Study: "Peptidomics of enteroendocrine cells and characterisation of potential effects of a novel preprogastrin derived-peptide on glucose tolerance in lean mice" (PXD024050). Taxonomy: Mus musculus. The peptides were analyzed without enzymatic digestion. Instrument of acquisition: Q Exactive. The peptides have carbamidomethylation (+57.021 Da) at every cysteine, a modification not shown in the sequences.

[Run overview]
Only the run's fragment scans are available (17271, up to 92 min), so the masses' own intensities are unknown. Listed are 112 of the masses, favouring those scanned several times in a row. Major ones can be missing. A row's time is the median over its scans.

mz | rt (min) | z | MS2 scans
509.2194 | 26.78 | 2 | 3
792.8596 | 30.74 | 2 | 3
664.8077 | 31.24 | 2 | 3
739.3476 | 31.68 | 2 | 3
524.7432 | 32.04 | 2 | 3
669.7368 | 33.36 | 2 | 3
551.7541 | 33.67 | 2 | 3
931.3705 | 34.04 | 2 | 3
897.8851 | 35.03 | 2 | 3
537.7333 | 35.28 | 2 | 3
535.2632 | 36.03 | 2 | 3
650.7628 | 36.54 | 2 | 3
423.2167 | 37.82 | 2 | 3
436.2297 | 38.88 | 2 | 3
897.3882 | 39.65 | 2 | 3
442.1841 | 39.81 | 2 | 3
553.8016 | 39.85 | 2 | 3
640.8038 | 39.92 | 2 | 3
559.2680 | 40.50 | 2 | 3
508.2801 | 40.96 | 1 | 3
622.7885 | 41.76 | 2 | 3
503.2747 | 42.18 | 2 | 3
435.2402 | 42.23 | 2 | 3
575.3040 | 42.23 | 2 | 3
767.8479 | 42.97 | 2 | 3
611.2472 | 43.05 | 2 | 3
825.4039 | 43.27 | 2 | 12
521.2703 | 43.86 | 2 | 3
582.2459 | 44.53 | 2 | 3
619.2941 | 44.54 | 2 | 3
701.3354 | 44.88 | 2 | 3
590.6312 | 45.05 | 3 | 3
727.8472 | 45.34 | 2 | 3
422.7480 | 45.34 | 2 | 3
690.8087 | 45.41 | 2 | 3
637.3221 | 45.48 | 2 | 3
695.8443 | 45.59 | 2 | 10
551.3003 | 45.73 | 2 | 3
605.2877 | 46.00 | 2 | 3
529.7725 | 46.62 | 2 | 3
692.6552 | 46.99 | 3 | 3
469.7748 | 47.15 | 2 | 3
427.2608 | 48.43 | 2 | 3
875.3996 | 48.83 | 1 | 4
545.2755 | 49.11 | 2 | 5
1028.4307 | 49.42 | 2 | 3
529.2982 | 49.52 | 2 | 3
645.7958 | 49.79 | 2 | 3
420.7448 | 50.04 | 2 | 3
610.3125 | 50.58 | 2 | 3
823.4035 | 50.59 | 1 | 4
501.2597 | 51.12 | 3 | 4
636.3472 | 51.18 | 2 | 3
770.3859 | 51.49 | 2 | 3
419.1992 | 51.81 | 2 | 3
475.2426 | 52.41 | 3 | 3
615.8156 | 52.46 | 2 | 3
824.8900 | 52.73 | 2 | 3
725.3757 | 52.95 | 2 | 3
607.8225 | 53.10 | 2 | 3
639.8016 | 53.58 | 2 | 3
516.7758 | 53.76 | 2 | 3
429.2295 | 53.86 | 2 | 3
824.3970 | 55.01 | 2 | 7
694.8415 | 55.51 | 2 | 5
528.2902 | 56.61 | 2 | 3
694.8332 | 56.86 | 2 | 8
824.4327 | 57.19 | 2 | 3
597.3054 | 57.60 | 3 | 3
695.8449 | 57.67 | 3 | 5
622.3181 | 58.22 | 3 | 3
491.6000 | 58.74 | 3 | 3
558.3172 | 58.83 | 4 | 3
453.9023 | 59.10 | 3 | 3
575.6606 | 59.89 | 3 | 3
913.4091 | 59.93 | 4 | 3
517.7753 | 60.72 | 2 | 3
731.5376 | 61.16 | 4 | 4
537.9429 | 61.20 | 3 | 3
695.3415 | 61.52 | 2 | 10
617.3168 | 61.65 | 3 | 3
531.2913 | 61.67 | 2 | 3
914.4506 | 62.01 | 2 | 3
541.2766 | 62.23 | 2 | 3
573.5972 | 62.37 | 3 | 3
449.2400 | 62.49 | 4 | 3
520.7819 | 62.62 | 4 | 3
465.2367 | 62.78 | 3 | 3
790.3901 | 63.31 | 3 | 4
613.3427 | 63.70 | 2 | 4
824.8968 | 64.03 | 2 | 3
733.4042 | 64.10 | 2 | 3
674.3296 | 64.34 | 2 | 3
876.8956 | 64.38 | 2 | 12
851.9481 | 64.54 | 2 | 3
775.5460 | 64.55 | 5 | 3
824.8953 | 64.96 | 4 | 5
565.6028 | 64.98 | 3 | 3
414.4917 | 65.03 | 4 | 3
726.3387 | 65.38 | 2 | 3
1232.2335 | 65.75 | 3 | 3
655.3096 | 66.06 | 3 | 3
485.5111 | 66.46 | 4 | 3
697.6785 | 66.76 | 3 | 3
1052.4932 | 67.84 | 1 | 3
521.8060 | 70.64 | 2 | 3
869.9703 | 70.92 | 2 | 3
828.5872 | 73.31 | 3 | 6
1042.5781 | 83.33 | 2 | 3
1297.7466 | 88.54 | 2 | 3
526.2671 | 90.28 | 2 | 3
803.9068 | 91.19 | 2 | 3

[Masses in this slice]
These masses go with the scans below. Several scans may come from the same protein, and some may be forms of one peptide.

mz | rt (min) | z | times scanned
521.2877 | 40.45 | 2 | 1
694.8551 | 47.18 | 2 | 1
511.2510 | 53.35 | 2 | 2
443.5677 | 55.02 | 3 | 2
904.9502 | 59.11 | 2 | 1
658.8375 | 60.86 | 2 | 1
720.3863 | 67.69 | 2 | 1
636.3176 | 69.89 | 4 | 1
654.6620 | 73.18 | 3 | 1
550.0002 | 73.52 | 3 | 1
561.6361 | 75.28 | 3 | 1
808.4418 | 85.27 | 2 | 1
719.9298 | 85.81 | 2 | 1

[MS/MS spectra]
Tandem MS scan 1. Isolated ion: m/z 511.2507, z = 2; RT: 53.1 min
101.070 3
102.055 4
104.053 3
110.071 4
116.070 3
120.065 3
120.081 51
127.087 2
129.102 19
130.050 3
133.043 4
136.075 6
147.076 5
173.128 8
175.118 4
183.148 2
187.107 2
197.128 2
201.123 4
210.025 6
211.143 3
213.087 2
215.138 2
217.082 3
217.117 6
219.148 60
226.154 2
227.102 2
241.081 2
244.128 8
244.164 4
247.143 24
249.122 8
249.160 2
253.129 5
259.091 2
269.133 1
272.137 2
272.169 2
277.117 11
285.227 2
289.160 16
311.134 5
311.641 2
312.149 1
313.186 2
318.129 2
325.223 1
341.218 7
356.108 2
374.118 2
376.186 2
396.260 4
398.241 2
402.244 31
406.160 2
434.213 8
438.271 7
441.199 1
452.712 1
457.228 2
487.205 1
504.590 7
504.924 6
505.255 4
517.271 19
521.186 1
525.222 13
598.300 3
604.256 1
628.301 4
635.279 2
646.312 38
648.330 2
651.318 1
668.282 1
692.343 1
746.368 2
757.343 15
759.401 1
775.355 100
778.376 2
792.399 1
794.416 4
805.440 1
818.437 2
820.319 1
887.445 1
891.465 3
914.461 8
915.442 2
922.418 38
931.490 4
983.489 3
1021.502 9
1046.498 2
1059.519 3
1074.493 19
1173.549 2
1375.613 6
Proposed peptides: {"VFEEDIGGR": "confident"}
Protein: Glycerol-3-phosphate dehydrogenase [NAD(+)], cytoplasmic (Gpd1, P13707)
Fragment annotation:
775.36	y7
219.15	a2
120.08	imm(F)
922.42	y8
646.31	y6
402.24	y4
247.14	b2
517.27	y5
289.16	y3
757.34	y7-H2O
277.12	internal FE
249.12	internal FE-CO
628.30	y6-H2O
102.06	imm(E)
175.12	y1
376.19	b3
272.14	y3-NH3
356.11	internal EED-H2O
406.16	internal FEE
259.09	internal EE
241.08	internal EE-H2O
374.12	internal EED
452.71	y8-H2O++
521.19	internal FEED

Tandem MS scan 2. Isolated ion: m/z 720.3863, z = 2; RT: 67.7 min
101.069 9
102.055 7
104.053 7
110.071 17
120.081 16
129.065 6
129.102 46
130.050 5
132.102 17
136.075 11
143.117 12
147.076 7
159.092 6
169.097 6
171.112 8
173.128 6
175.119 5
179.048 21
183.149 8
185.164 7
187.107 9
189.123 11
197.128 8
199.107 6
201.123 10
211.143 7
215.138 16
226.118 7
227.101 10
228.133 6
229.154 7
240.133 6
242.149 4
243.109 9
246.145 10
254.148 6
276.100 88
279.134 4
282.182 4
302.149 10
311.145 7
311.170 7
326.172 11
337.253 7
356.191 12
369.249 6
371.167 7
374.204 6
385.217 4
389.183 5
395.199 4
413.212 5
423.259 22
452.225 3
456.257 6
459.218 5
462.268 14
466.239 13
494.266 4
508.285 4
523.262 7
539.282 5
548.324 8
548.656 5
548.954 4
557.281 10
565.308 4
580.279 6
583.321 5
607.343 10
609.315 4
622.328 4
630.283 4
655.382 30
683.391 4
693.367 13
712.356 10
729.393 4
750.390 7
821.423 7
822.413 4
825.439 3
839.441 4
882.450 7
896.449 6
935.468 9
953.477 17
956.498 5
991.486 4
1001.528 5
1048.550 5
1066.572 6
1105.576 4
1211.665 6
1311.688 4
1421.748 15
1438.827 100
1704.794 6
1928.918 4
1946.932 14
Proposed peptides: {"GAGGLGAGGLGAGGLGAGGL": "confident"}
Protein: Elastin (Eln, P54320)
Fragment annotation:
953.48	b14
132.10	y1
693.37	b10-H2O
466.24	b7-H2O
356.19	b5
189.12	y2
246.15	y3
935.47	b14-H2O
101.07	a2
243.11	b4
171.11	y2-H2O
523.26	b8-H2O
821.42	b12-H2O
750.39	b11-H2O
896.45	b13
374.20	y5
1066.57	b15
129.07	b2
228.13	y3-H2O
580.28	b9-H2O
956.50	y13
1048.55	b15-H2O
413.21	b6
839.44	b12
729.39	y10
385.22	a6
395.20	b6-H2O
1311.69	y18
242.15	internal LGA
1105.58	b16-H2O

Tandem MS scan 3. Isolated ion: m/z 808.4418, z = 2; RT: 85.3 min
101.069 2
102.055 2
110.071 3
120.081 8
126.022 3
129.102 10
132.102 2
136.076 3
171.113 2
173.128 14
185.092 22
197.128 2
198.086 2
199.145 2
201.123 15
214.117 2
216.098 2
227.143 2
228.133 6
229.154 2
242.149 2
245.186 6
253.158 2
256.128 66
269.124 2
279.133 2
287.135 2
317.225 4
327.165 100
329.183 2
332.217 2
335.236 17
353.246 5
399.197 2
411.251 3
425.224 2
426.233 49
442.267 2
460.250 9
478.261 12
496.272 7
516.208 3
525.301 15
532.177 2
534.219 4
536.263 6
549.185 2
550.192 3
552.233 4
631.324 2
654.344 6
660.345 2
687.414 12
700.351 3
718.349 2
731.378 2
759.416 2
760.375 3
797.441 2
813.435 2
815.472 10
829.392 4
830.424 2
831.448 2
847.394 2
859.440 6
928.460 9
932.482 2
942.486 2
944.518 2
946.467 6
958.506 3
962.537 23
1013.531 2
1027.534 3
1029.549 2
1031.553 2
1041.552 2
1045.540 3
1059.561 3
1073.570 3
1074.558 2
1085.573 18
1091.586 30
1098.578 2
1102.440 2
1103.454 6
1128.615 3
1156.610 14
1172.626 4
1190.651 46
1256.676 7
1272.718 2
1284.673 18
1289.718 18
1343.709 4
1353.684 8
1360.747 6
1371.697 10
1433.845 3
Proposed peptides: {"(ac)-AAAAVVEFQRAQSLL": "confident"}
Protein: 26S proteasome non-ATPase regulatory subunit 11 (Psmd11, Q8BG32)
Fragment annotation:
327.17	b4
256.13	b3
426.23	b5
1190.65	y10
1091.59	y9
962.54	y8
185.09	b2
1289.72	y11
1284.67	b12
1085.57	b10
525.30	b6
201.12	internal SL
173.13	internal SL-CO
1156.61	b11
687.41	y6
815.47	y7
1371.70	b13
1353.68	b13-H2O
120.08	imm(F)
1256.68	a12
654.34	b7
228.13	a3
245.19	y2
1360.75	y12
1343.71	a13
1128.62	a11
1073.57	y9-H2O
102.06	imm(E)
332.22	y3
216.10	internal QS
101.07	imm(Q)
1074.56	y9-NH3
442.27	y4-H2O
214.12	internal AAA
269.12	internal AQS-H2O
132.10	y1
198.09	internal QS-H2O
242.15	internal AAV
329.18	internal QSL
287.14	internal AQS
199.15	internal VV
171.11	internal AV

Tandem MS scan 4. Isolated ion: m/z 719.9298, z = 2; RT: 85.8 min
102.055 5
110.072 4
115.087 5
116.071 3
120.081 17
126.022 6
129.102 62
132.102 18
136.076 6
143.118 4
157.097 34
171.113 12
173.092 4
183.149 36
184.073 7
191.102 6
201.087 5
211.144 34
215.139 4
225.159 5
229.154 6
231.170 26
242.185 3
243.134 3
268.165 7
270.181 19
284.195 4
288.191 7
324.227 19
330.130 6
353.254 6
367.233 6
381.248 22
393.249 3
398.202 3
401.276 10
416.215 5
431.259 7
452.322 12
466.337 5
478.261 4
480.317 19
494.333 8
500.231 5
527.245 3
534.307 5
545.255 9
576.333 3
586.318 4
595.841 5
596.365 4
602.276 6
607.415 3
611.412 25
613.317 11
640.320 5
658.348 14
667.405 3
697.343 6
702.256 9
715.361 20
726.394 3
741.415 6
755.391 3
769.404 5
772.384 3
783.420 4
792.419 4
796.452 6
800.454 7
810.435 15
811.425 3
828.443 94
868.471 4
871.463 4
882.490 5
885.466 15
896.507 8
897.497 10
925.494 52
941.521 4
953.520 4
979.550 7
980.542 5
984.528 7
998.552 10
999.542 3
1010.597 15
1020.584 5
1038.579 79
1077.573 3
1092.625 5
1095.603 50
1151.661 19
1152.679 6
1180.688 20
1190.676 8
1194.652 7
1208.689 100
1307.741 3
Proposed peptides: {"SKAEELGLPILGVL": "confident"}
Protein: 3-ketoacyl-CoA thiolase A, peroxisomal (Acaa1a, Q921H8) (or a close relative)
Fragment annotation:
1208.69	b12
828.44	b8
1038.58	b10
129.10	internal GV-CO
925.49	b9
183.15	internal LP-CO
157.10	internal GV
211.14	internal LP
231.17	y2
611.41	y6
381.25	internal LGLP
715.36	b7
1180.69	a12
324.23	internal LPI
270.18	y3-H2O
480.32	internal PILGV
1151.66	b11
132.10	y1
810.44	b8-H2O
658.35	b6
171.11	internal LG
401.28	y4
897.50	a9
545.26	b5
1190.68	b12-H2O
268.17	internal GLP
288.19	y3
800.45	a8
330.13	internal AEE
697.34	b7-H2O
1152.68	y11
102.06	imm(E)
201.09	internal AE
416.22	b4
595.84	b12-H2O++
640.32	b6-H2O
1020.58	b10-H2O
215.14	internal EL-CO
173.09	internal AE-CO
143.12	internal LG-CO
284.20	internal LGL
576.33	b11++
1307.74	b13
243.13	internal EL
811.43	b8-NH3
527.25	b5-H2O
398.20	b4-H2O
667.41	y13-H2O++

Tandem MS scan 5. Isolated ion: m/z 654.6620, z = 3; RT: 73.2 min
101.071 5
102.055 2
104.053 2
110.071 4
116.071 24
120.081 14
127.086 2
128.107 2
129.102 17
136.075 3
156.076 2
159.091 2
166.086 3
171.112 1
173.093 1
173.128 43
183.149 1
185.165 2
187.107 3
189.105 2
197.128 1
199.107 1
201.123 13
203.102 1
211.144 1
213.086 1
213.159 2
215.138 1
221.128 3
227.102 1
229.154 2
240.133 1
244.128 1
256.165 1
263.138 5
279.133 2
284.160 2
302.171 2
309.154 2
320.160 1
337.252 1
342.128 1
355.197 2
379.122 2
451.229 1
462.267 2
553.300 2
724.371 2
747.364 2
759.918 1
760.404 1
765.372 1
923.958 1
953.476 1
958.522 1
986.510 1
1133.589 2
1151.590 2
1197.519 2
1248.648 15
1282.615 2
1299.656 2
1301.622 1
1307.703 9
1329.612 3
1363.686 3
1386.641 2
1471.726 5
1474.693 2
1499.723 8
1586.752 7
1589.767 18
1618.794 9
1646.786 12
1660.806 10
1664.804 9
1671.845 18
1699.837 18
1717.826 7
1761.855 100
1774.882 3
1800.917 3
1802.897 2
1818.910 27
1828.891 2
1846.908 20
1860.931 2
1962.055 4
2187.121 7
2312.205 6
Proposed peptides: {"TVTAPEDTRRICEGLFP": "confident"}
Protein: Phosphomannomutase 2 (Pmm2, Q9Z2M7)
Fragment annotation:
1761.86	y15
173.13	a2
1818.91	a16
116.07	y1
1846.91	b16
1699.84	b15
1589.77	y13
1671.85	a15
1248.65	y10
120.08	imm(F)
201.12	b2
1660.81	y14
1586.75	b14
263.14	y2
1363.69	y11
1828.89	b16-H2O
284.16	b3-H2O
1860.93	y16
102.06	imm(E)
302.17	b3
355.20	b4-H2O
171.11	internal GL
199.11	internal PE-CO
765.37	b13++
227.10	internal PE
173.09	internal TA
342.13	internal PED
923.96	b16++

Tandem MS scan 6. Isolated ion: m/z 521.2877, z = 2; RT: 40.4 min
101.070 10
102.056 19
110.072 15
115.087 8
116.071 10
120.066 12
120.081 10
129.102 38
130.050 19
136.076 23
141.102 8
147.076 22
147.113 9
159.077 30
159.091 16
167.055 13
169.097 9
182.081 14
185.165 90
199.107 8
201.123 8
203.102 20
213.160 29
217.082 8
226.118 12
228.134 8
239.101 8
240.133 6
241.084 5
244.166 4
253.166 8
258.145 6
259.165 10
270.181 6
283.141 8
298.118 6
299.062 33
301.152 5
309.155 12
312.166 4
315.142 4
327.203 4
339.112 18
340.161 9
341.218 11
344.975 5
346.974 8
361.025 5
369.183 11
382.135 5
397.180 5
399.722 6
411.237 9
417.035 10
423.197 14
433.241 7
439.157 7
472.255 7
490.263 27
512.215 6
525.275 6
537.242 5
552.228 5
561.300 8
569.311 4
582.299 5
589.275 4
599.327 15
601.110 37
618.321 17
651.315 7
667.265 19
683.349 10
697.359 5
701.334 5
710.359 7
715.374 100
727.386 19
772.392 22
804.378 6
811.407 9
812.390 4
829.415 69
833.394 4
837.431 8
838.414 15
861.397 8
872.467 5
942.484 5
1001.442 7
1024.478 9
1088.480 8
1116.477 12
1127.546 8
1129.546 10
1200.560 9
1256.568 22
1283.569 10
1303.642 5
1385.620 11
Proposed peptides: {"VLGGPGAGKGTQ": "confident"}
Protein: UMP-CMP kinase (Cmpk1, Q9DBP5)
Fragment annotation:
715.37	y8
185.17	a2
829.42	y10
213.16	b2
490.26	y5
147.08	y1
772.39	y9
130.05	y1-NH3
618.32	y7
226.12	internal PGA
101.07	imm(Q)
411.24	internal PGAGK
811.41	y10-H2O
228.13	internal LGG
561.30	y6
283.14	internal GPGA
433.24	y4
472.26	y5-H2O
270.18	b3
697.36	y8-H2O
301.15	y7-NH3++
327.20	b4
812.39	y10-NH3

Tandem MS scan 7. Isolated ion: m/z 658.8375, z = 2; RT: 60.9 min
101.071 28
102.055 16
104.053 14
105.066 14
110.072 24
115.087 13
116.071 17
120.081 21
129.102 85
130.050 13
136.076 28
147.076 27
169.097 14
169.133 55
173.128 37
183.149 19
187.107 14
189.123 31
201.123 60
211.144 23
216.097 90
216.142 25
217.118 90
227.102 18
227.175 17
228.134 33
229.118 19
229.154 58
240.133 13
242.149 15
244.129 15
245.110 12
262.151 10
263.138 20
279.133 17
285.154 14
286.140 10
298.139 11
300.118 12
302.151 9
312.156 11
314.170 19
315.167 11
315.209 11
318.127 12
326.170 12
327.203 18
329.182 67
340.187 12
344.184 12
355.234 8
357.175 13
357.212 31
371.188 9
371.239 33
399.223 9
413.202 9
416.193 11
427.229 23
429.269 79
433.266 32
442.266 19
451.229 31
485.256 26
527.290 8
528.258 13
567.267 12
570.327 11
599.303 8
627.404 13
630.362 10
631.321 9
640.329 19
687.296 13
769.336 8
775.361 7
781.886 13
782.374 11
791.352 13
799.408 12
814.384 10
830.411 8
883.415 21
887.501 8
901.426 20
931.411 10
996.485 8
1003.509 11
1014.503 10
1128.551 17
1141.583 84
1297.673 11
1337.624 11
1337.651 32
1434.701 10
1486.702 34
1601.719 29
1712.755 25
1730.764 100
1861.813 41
Proposed peptides: {"SQLLQEDSLNVA": "probable"}
Protein: Proteasome activator complex subunit 2 (Psme2, P97372)
Fragment annotation:
216.10	b2
329.18	b3
189.12	y2
101.07	imm(Q)
883.42	b8-H2O
901.43	b8
442.27	b4
1128.55	b10
102.06	imm(E)
285.15	y3-H2O
312.16	b3-NH3
570.33	b5
1014.50	b9
286.14	y3-NH3
814.38	b7
399.22	y4-NH3

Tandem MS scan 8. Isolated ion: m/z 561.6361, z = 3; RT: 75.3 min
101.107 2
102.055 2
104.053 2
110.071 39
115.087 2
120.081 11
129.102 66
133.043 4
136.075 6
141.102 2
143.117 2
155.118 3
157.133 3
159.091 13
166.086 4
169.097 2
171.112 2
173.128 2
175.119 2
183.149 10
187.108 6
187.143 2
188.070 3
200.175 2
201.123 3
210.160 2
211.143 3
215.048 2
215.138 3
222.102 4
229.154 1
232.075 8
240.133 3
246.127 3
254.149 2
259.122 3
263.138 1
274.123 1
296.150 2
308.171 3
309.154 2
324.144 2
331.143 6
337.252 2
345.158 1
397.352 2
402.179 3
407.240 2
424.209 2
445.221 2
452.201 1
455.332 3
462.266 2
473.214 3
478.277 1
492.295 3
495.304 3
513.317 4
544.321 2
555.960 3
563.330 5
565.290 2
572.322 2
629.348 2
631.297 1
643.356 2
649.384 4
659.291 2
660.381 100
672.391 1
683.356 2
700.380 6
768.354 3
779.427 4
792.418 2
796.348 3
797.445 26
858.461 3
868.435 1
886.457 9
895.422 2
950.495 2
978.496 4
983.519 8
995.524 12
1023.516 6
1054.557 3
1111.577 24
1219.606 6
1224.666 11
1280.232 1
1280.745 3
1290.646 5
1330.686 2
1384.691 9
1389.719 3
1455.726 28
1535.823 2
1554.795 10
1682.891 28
Proposed peptides: {"KVACIGAWHPARVAF": "confident"}
Protein: Large ribosomal subunit protein uL3 (Rpl3, P27659)
Fragment annotation:
660.38	y6
110.07	imm(H)
1682.89	p
1455.73	y13
797.45	y7
1111.58	y10
159.09	imm(W)
995.52	a9
120.08	imm(F)
1224.67	y11
1554.80	y14
886.46	b8
1384.69	y12
983.52	y8
232.08	internal AC
331.14	internal VAC
700.38	b7
1023.52	b9
563.33	y5
166.09	y1
133.04	imm(C(cam))
402.18	internal ACIG
246.13	internal CI-CO
495.30	internal PARVA
211.14	b2-NH3
858.46	a8
555.96	p-NH3+++
1054.56	y9
492.30	y4
683.36	b7-NH3
171.11	internal VA
324.14	internal WH
143.12	internal VA-CO
210.16	b2-H2O
296.15	internal WH-CO
169.10	internal PA
101.11	a1
572.32	b5
141.10	b3-H2O++
629.35	b6
1330.69	b12-NH3
643.36	y6-NH3
200.18	a2
274.12	internal CI
345.16	internal ACI
452.20	internal GAWH

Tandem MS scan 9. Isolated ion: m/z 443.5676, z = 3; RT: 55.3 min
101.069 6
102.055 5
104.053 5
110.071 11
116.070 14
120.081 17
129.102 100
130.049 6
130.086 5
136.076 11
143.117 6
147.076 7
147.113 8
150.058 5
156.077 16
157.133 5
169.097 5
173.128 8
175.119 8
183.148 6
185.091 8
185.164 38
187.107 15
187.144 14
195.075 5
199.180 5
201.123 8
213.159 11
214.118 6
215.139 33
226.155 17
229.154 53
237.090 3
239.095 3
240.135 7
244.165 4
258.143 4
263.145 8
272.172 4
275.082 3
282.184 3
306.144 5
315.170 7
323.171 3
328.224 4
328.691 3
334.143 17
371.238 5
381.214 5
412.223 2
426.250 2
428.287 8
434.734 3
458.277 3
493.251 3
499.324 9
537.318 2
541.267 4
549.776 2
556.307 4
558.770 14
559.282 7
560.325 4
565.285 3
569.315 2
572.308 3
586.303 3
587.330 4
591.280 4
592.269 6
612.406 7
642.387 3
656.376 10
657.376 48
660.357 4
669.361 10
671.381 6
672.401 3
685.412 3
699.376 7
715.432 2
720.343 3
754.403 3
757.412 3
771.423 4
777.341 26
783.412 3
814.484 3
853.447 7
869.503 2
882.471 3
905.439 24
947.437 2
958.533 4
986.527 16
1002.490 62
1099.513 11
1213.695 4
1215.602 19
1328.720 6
Proposed peptides: {"IVNPKGEEKPSM": "confident"}
Protein: Proteasome activator complex subunit 2 (Psme2, P97372)
Fragment annotation:
1002.49	y9
185.16	a2
777.34	y7
905.44	y8
1215.60	y11
334.14	y3
558.77	y10++
1099.51	y10-NH3
213.16	b2
102.06	imm(E)
104.05	imm(M)
150.06	y1
591.28	y5
237.09	y2

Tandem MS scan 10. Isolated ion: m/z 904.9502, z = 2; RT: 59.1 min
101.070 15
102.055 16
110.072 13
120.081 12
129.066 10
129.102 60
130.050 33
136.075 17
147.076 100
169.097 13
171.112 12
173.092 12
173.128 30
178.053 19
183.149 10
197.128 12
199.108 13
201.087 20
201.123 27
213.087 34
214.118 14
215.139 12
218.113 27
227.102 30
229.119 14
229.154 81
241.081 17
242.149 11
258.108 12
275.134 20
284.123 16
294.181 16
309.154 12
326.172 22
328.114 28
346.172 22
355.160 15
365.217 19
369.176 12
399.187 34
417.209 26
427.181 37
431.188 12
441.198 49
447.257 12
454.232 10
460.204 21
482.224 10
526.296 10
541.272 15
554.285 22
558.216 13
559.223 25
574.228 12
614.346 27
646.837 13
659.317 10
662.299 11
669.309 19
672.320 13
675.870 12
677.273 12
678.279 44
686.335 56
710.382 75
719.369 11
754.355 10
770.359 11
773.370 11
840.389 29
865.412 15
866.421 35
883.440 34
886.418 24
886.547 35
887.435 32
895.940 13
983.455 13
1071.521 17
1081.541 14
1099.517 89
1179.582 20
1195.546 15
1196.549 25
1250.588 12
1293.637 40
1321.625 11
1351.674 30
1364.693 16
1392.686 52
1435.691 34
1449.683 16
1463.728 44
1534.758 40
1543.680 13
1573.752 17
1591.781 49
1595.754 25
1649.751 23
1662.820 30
Proposed peptides: {"VNPFRPGDSEPPVAAGAQ": "confident"}
Protein: Zyxin (Zyx, Q62523)
Fragment annotation:
147.08	y1
1099.52	b10
710.38	y8
1392.69	b13
1591.78	b16
1463.73	b14
1534.76	b15
866.42	b8-NH3
883.44	b8
130.05	y1-NH3
1662.82	b17
1351.67	y14
614.35	b5
218.11	y2
417.21	y5
346.17	y4
201.09	y2-NH3
275.13	y3
365.22	internal PPVA
1071.52	a10
1573.75	b16-H2O
1364.69	a13
102.06	imm(E)
294.18	internal PPV
1195.55	y13
101.07	imm(Q)
214.12	b2
895.94	p-H2O++
120.08	imm(F)
258.11	y3-NH3
242.15	internal VAA
129.07	y1-H2O

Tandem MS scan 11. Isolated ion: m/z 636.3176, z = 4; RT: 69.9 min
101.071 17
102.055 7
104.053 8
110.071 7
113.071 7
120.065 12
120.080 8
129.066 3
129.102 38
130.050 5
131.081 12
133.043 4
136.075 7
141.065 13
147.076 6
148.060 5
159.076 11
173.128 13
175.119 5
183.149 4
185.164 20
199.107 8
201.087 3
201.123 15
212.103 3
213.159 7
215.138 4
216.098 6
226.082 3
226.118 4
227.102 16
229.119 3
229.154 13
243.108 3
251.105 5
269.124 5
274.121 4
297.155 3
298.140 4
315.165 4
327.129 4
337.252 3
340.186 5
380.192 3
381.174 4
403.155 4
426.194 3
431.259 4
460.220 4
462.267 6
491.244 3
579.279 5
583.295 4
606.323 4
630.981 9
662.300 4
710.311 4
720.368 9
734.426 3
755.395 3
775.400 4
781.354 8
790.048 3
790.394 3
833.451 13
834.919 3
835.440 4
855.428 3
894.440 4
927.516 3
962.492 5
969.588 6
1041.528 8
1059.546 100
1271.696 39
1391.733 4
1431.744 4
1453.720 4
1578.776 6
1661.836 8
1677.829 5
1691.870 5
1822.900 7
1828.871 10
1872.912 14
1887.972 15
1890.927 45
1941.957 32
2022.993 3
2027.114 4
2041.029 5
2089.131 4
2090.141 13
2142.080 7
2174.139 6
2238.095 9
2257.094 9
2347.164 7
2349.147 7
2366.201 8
Proposed peptides: {"GTQNTVICSKLASKCLAMKAEMT": "confident"}
Protein: Epithelial cell adhesion molecule (Epcam, Q99JW5)
Fragment annotation:
1941.96	y17
101.07	imm(Q)
141.07	b2-H2O
131.08	a2
120.07	y1
159.08	b2
1828.87	y16
2238.10	y20-H2O
104.05	imm(M)
781.35	y7
102.06	y1-H2O
2142.08	y19
251.11	y2
269.12	b3-H2O
579.28	y5
2041.03	y18
1453.72	y13
662.30	y12-NH3++
315.17	internal NTV
894.44	y8
460.22	internal VICS
133.04	imm(C(cam))
710.31	y6
297.16	internal NTV-H2O
834.92	y15++
2022.99	y18-H2O

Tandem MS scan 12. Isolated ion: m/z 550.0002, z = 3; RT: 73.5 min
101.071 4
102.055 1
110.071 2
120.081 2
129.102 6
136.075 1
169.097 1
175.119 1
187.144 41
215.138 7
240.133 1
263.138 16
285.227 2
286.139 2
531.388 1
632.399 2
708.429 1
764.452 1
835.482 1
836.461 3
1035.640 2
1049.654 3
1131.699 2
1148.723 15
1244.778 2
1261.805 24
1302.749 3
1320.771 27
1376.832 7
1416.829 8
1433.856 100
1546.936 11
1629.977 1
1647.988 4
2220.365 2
Proposed peptides: {"TLGDIVYKRVSKRI": "probable"}
Protein: Fatty acid-binding protein, liver (Fabp1, P12710)
Fragment annotation:
1433.86	y12
187.14	a2
1261.81	y10
263.14	internal VY
1148.72	y9
1546.94	y13
1416.83	y12-NH3
1376.83	y11
215.14	b2
1647.99	p
1049.65	y8
1244.78	y10-NH3
1131.70	y9-NH3
286.14	internal LGD
708.43	y12-H2O++
136.08	imm(Y)

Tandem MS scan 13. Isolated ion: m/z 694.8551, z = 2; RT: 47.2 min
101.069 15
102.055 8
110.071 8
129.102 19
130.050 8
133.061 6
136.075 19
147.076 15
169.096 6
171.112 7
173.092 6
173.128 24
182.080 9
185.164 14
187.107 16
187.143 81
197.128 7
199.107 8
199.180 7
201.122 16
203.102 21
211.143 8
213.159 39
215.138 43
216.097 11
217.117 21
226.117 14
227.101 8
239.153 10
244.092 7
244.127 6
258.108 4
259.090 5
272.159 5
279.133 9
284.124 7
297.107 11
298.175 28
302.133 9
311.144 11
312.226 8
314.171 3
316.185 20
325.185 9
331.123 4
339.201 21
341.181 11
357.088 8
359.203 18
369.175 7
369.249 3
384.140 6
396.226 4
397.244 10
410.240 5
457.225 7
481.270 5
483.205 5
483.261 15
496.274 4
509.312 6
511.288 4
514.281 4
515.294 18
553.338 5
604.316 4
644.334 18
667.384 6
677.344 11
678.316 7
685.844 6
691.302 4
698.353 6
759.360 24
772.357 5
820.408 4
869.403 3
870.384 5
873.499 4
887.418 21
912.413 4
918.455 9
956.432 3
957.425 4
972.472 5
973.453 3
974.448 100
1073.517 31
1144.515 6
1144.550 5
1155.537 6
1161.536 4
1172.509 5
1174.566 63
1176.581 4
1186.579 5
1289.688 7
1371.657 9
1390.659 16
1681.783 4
Proposed peptides: {"TITVSQDEGVRPS": "confident"}
Protein: 3-ketoacyl-CoA thiolase A, peroxisomal (Acaa1a, Q921H8) (or a close relative)
Fragment annotation:
974.45	y9
187.14	a2
1174.57	y11
215.14	b2
1073.52	y10
298.18	b3-H2O
173.13	internal TV-CO
759.36	y7
203.10	y2
887.42	y8
316.19	b3
644.33	y6
515.29	y5
359.20	y3
201.12	internal TV
187.11	internal VS
101.07	imm(Q)
216.10	internal SQ
397.24	b4-H2O
102.06	imm(E)
197.13	b2-H2O
244.09	internal QD
169.10	internal VS-H2O
685.84	p-H2O++
870.38	y8-NH3
957.43	y9-NH3
331.12	internal SQD
956.43	y9-H2O
869.40	y8-H2O

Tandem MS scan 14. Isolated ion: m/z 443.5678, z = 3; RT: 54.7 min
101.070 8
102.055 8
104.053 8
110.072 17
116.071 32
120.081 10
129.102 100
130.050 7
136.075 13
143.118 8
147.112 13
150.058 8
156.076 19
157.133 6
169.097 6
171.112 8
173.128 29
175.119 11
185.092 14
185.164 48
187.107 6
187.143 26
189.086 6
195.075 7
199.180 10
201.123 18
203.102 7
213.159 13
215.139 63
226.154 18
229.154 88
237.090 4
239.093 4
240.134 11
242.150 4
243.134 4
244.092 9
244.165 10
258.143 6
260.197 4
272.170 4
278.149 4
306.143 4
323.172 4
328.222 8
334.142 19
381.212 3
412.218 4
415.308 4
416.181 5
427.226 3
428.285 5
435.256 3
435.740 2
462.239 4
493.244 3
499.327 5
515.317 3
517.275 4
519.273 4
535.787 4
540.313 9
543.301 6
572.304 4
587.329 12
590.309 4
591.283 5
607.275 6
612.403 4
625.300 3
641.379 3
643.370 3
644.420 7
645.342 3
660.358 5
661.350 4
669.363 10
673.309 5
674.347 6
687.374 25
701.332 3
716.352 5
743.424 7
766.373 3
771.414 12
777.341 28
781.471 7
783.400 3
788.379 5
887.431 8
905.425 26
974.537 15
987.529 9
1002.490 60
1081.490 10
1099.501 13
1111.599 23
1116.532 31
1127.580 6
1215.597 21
The same precursor as scan 9. The peaks in common include scan 9's y1, y2, y3, y5, y7, y8, y9 and y11.
Proposed peptides: {"IVNPKGEEKPSM": "confident"}
Protein: Proteasome activator complex subunit 2 (Psme2, P97372)
Fragment annotation:
1002.49	y9
185.16	a2
1116.53	y10
777.34	y7
905.43	y8
1215.60	y11
334.14	y3
1099.50	y10-NH3
213.16	b2
104.05	imm(M)
887.43	y8-H2O
102.06	imm(E)
150.06	y1
591.28	y5
237.09	y2
412.22	internal PKGE
462.24	y4

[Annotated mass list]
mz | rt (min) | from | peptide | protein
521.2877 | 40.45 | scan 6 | VLGGPGAGKGTQ | Cmpk1
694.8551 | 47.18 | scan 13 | TITVSQDEGVRPS | Acaa1a (or a close relative)
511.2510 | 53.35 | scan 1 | VFEEDIGGR | Gpd1
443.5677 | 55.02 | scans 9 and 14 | IVNPKGEEKPSM | Psme2
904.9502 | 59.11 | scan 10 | VNPFRPGDSEPPVAAGAQ | Zyx
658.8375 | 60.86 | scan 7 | SQLLQEDSLNVA | Psme2
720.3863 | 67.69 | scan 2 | GAGGLGAGGLGAGGLGAGGL | Eln
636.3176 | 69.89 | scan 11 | GTQNTVICSKLASKCLAMKAEMT | Epcam
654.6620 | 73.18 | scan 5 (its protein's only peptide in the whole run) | TVTAPEDTRRICEGLFP | Pmm2 (rests on one peptide)
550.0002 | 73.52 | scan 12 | TLGDIVYKRVSKRI | Fabp1
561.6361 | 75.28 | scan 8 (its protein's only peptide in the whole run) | KVACIGAWHPARVAF | Rpl3 (rests on one peptide)
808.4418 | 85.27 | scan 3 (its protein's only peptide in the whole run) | (ac)-AAAAVVEFQRAQSLL | Psmd11 (rests on one peptide)
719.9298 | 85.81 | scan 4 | SKAEELGLPILGVL | Acaa1a (or a close relative)

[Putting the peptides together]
- Scans 4 and 13: 2 peptides of 3-ketoacyl-CoA thiolase A, peroxisomal (Acaa1a, Q921H8). These scans cover residues 239-251 and 291-304 of its 424 residues. Each could also come from a close relative.
- Scans 7, 9 and 14: 2 peptides of Proteasome activator complex subunit 2 (Psme2, P97372). These scans cover residues 44-55 and 227-238 of its 239 residues.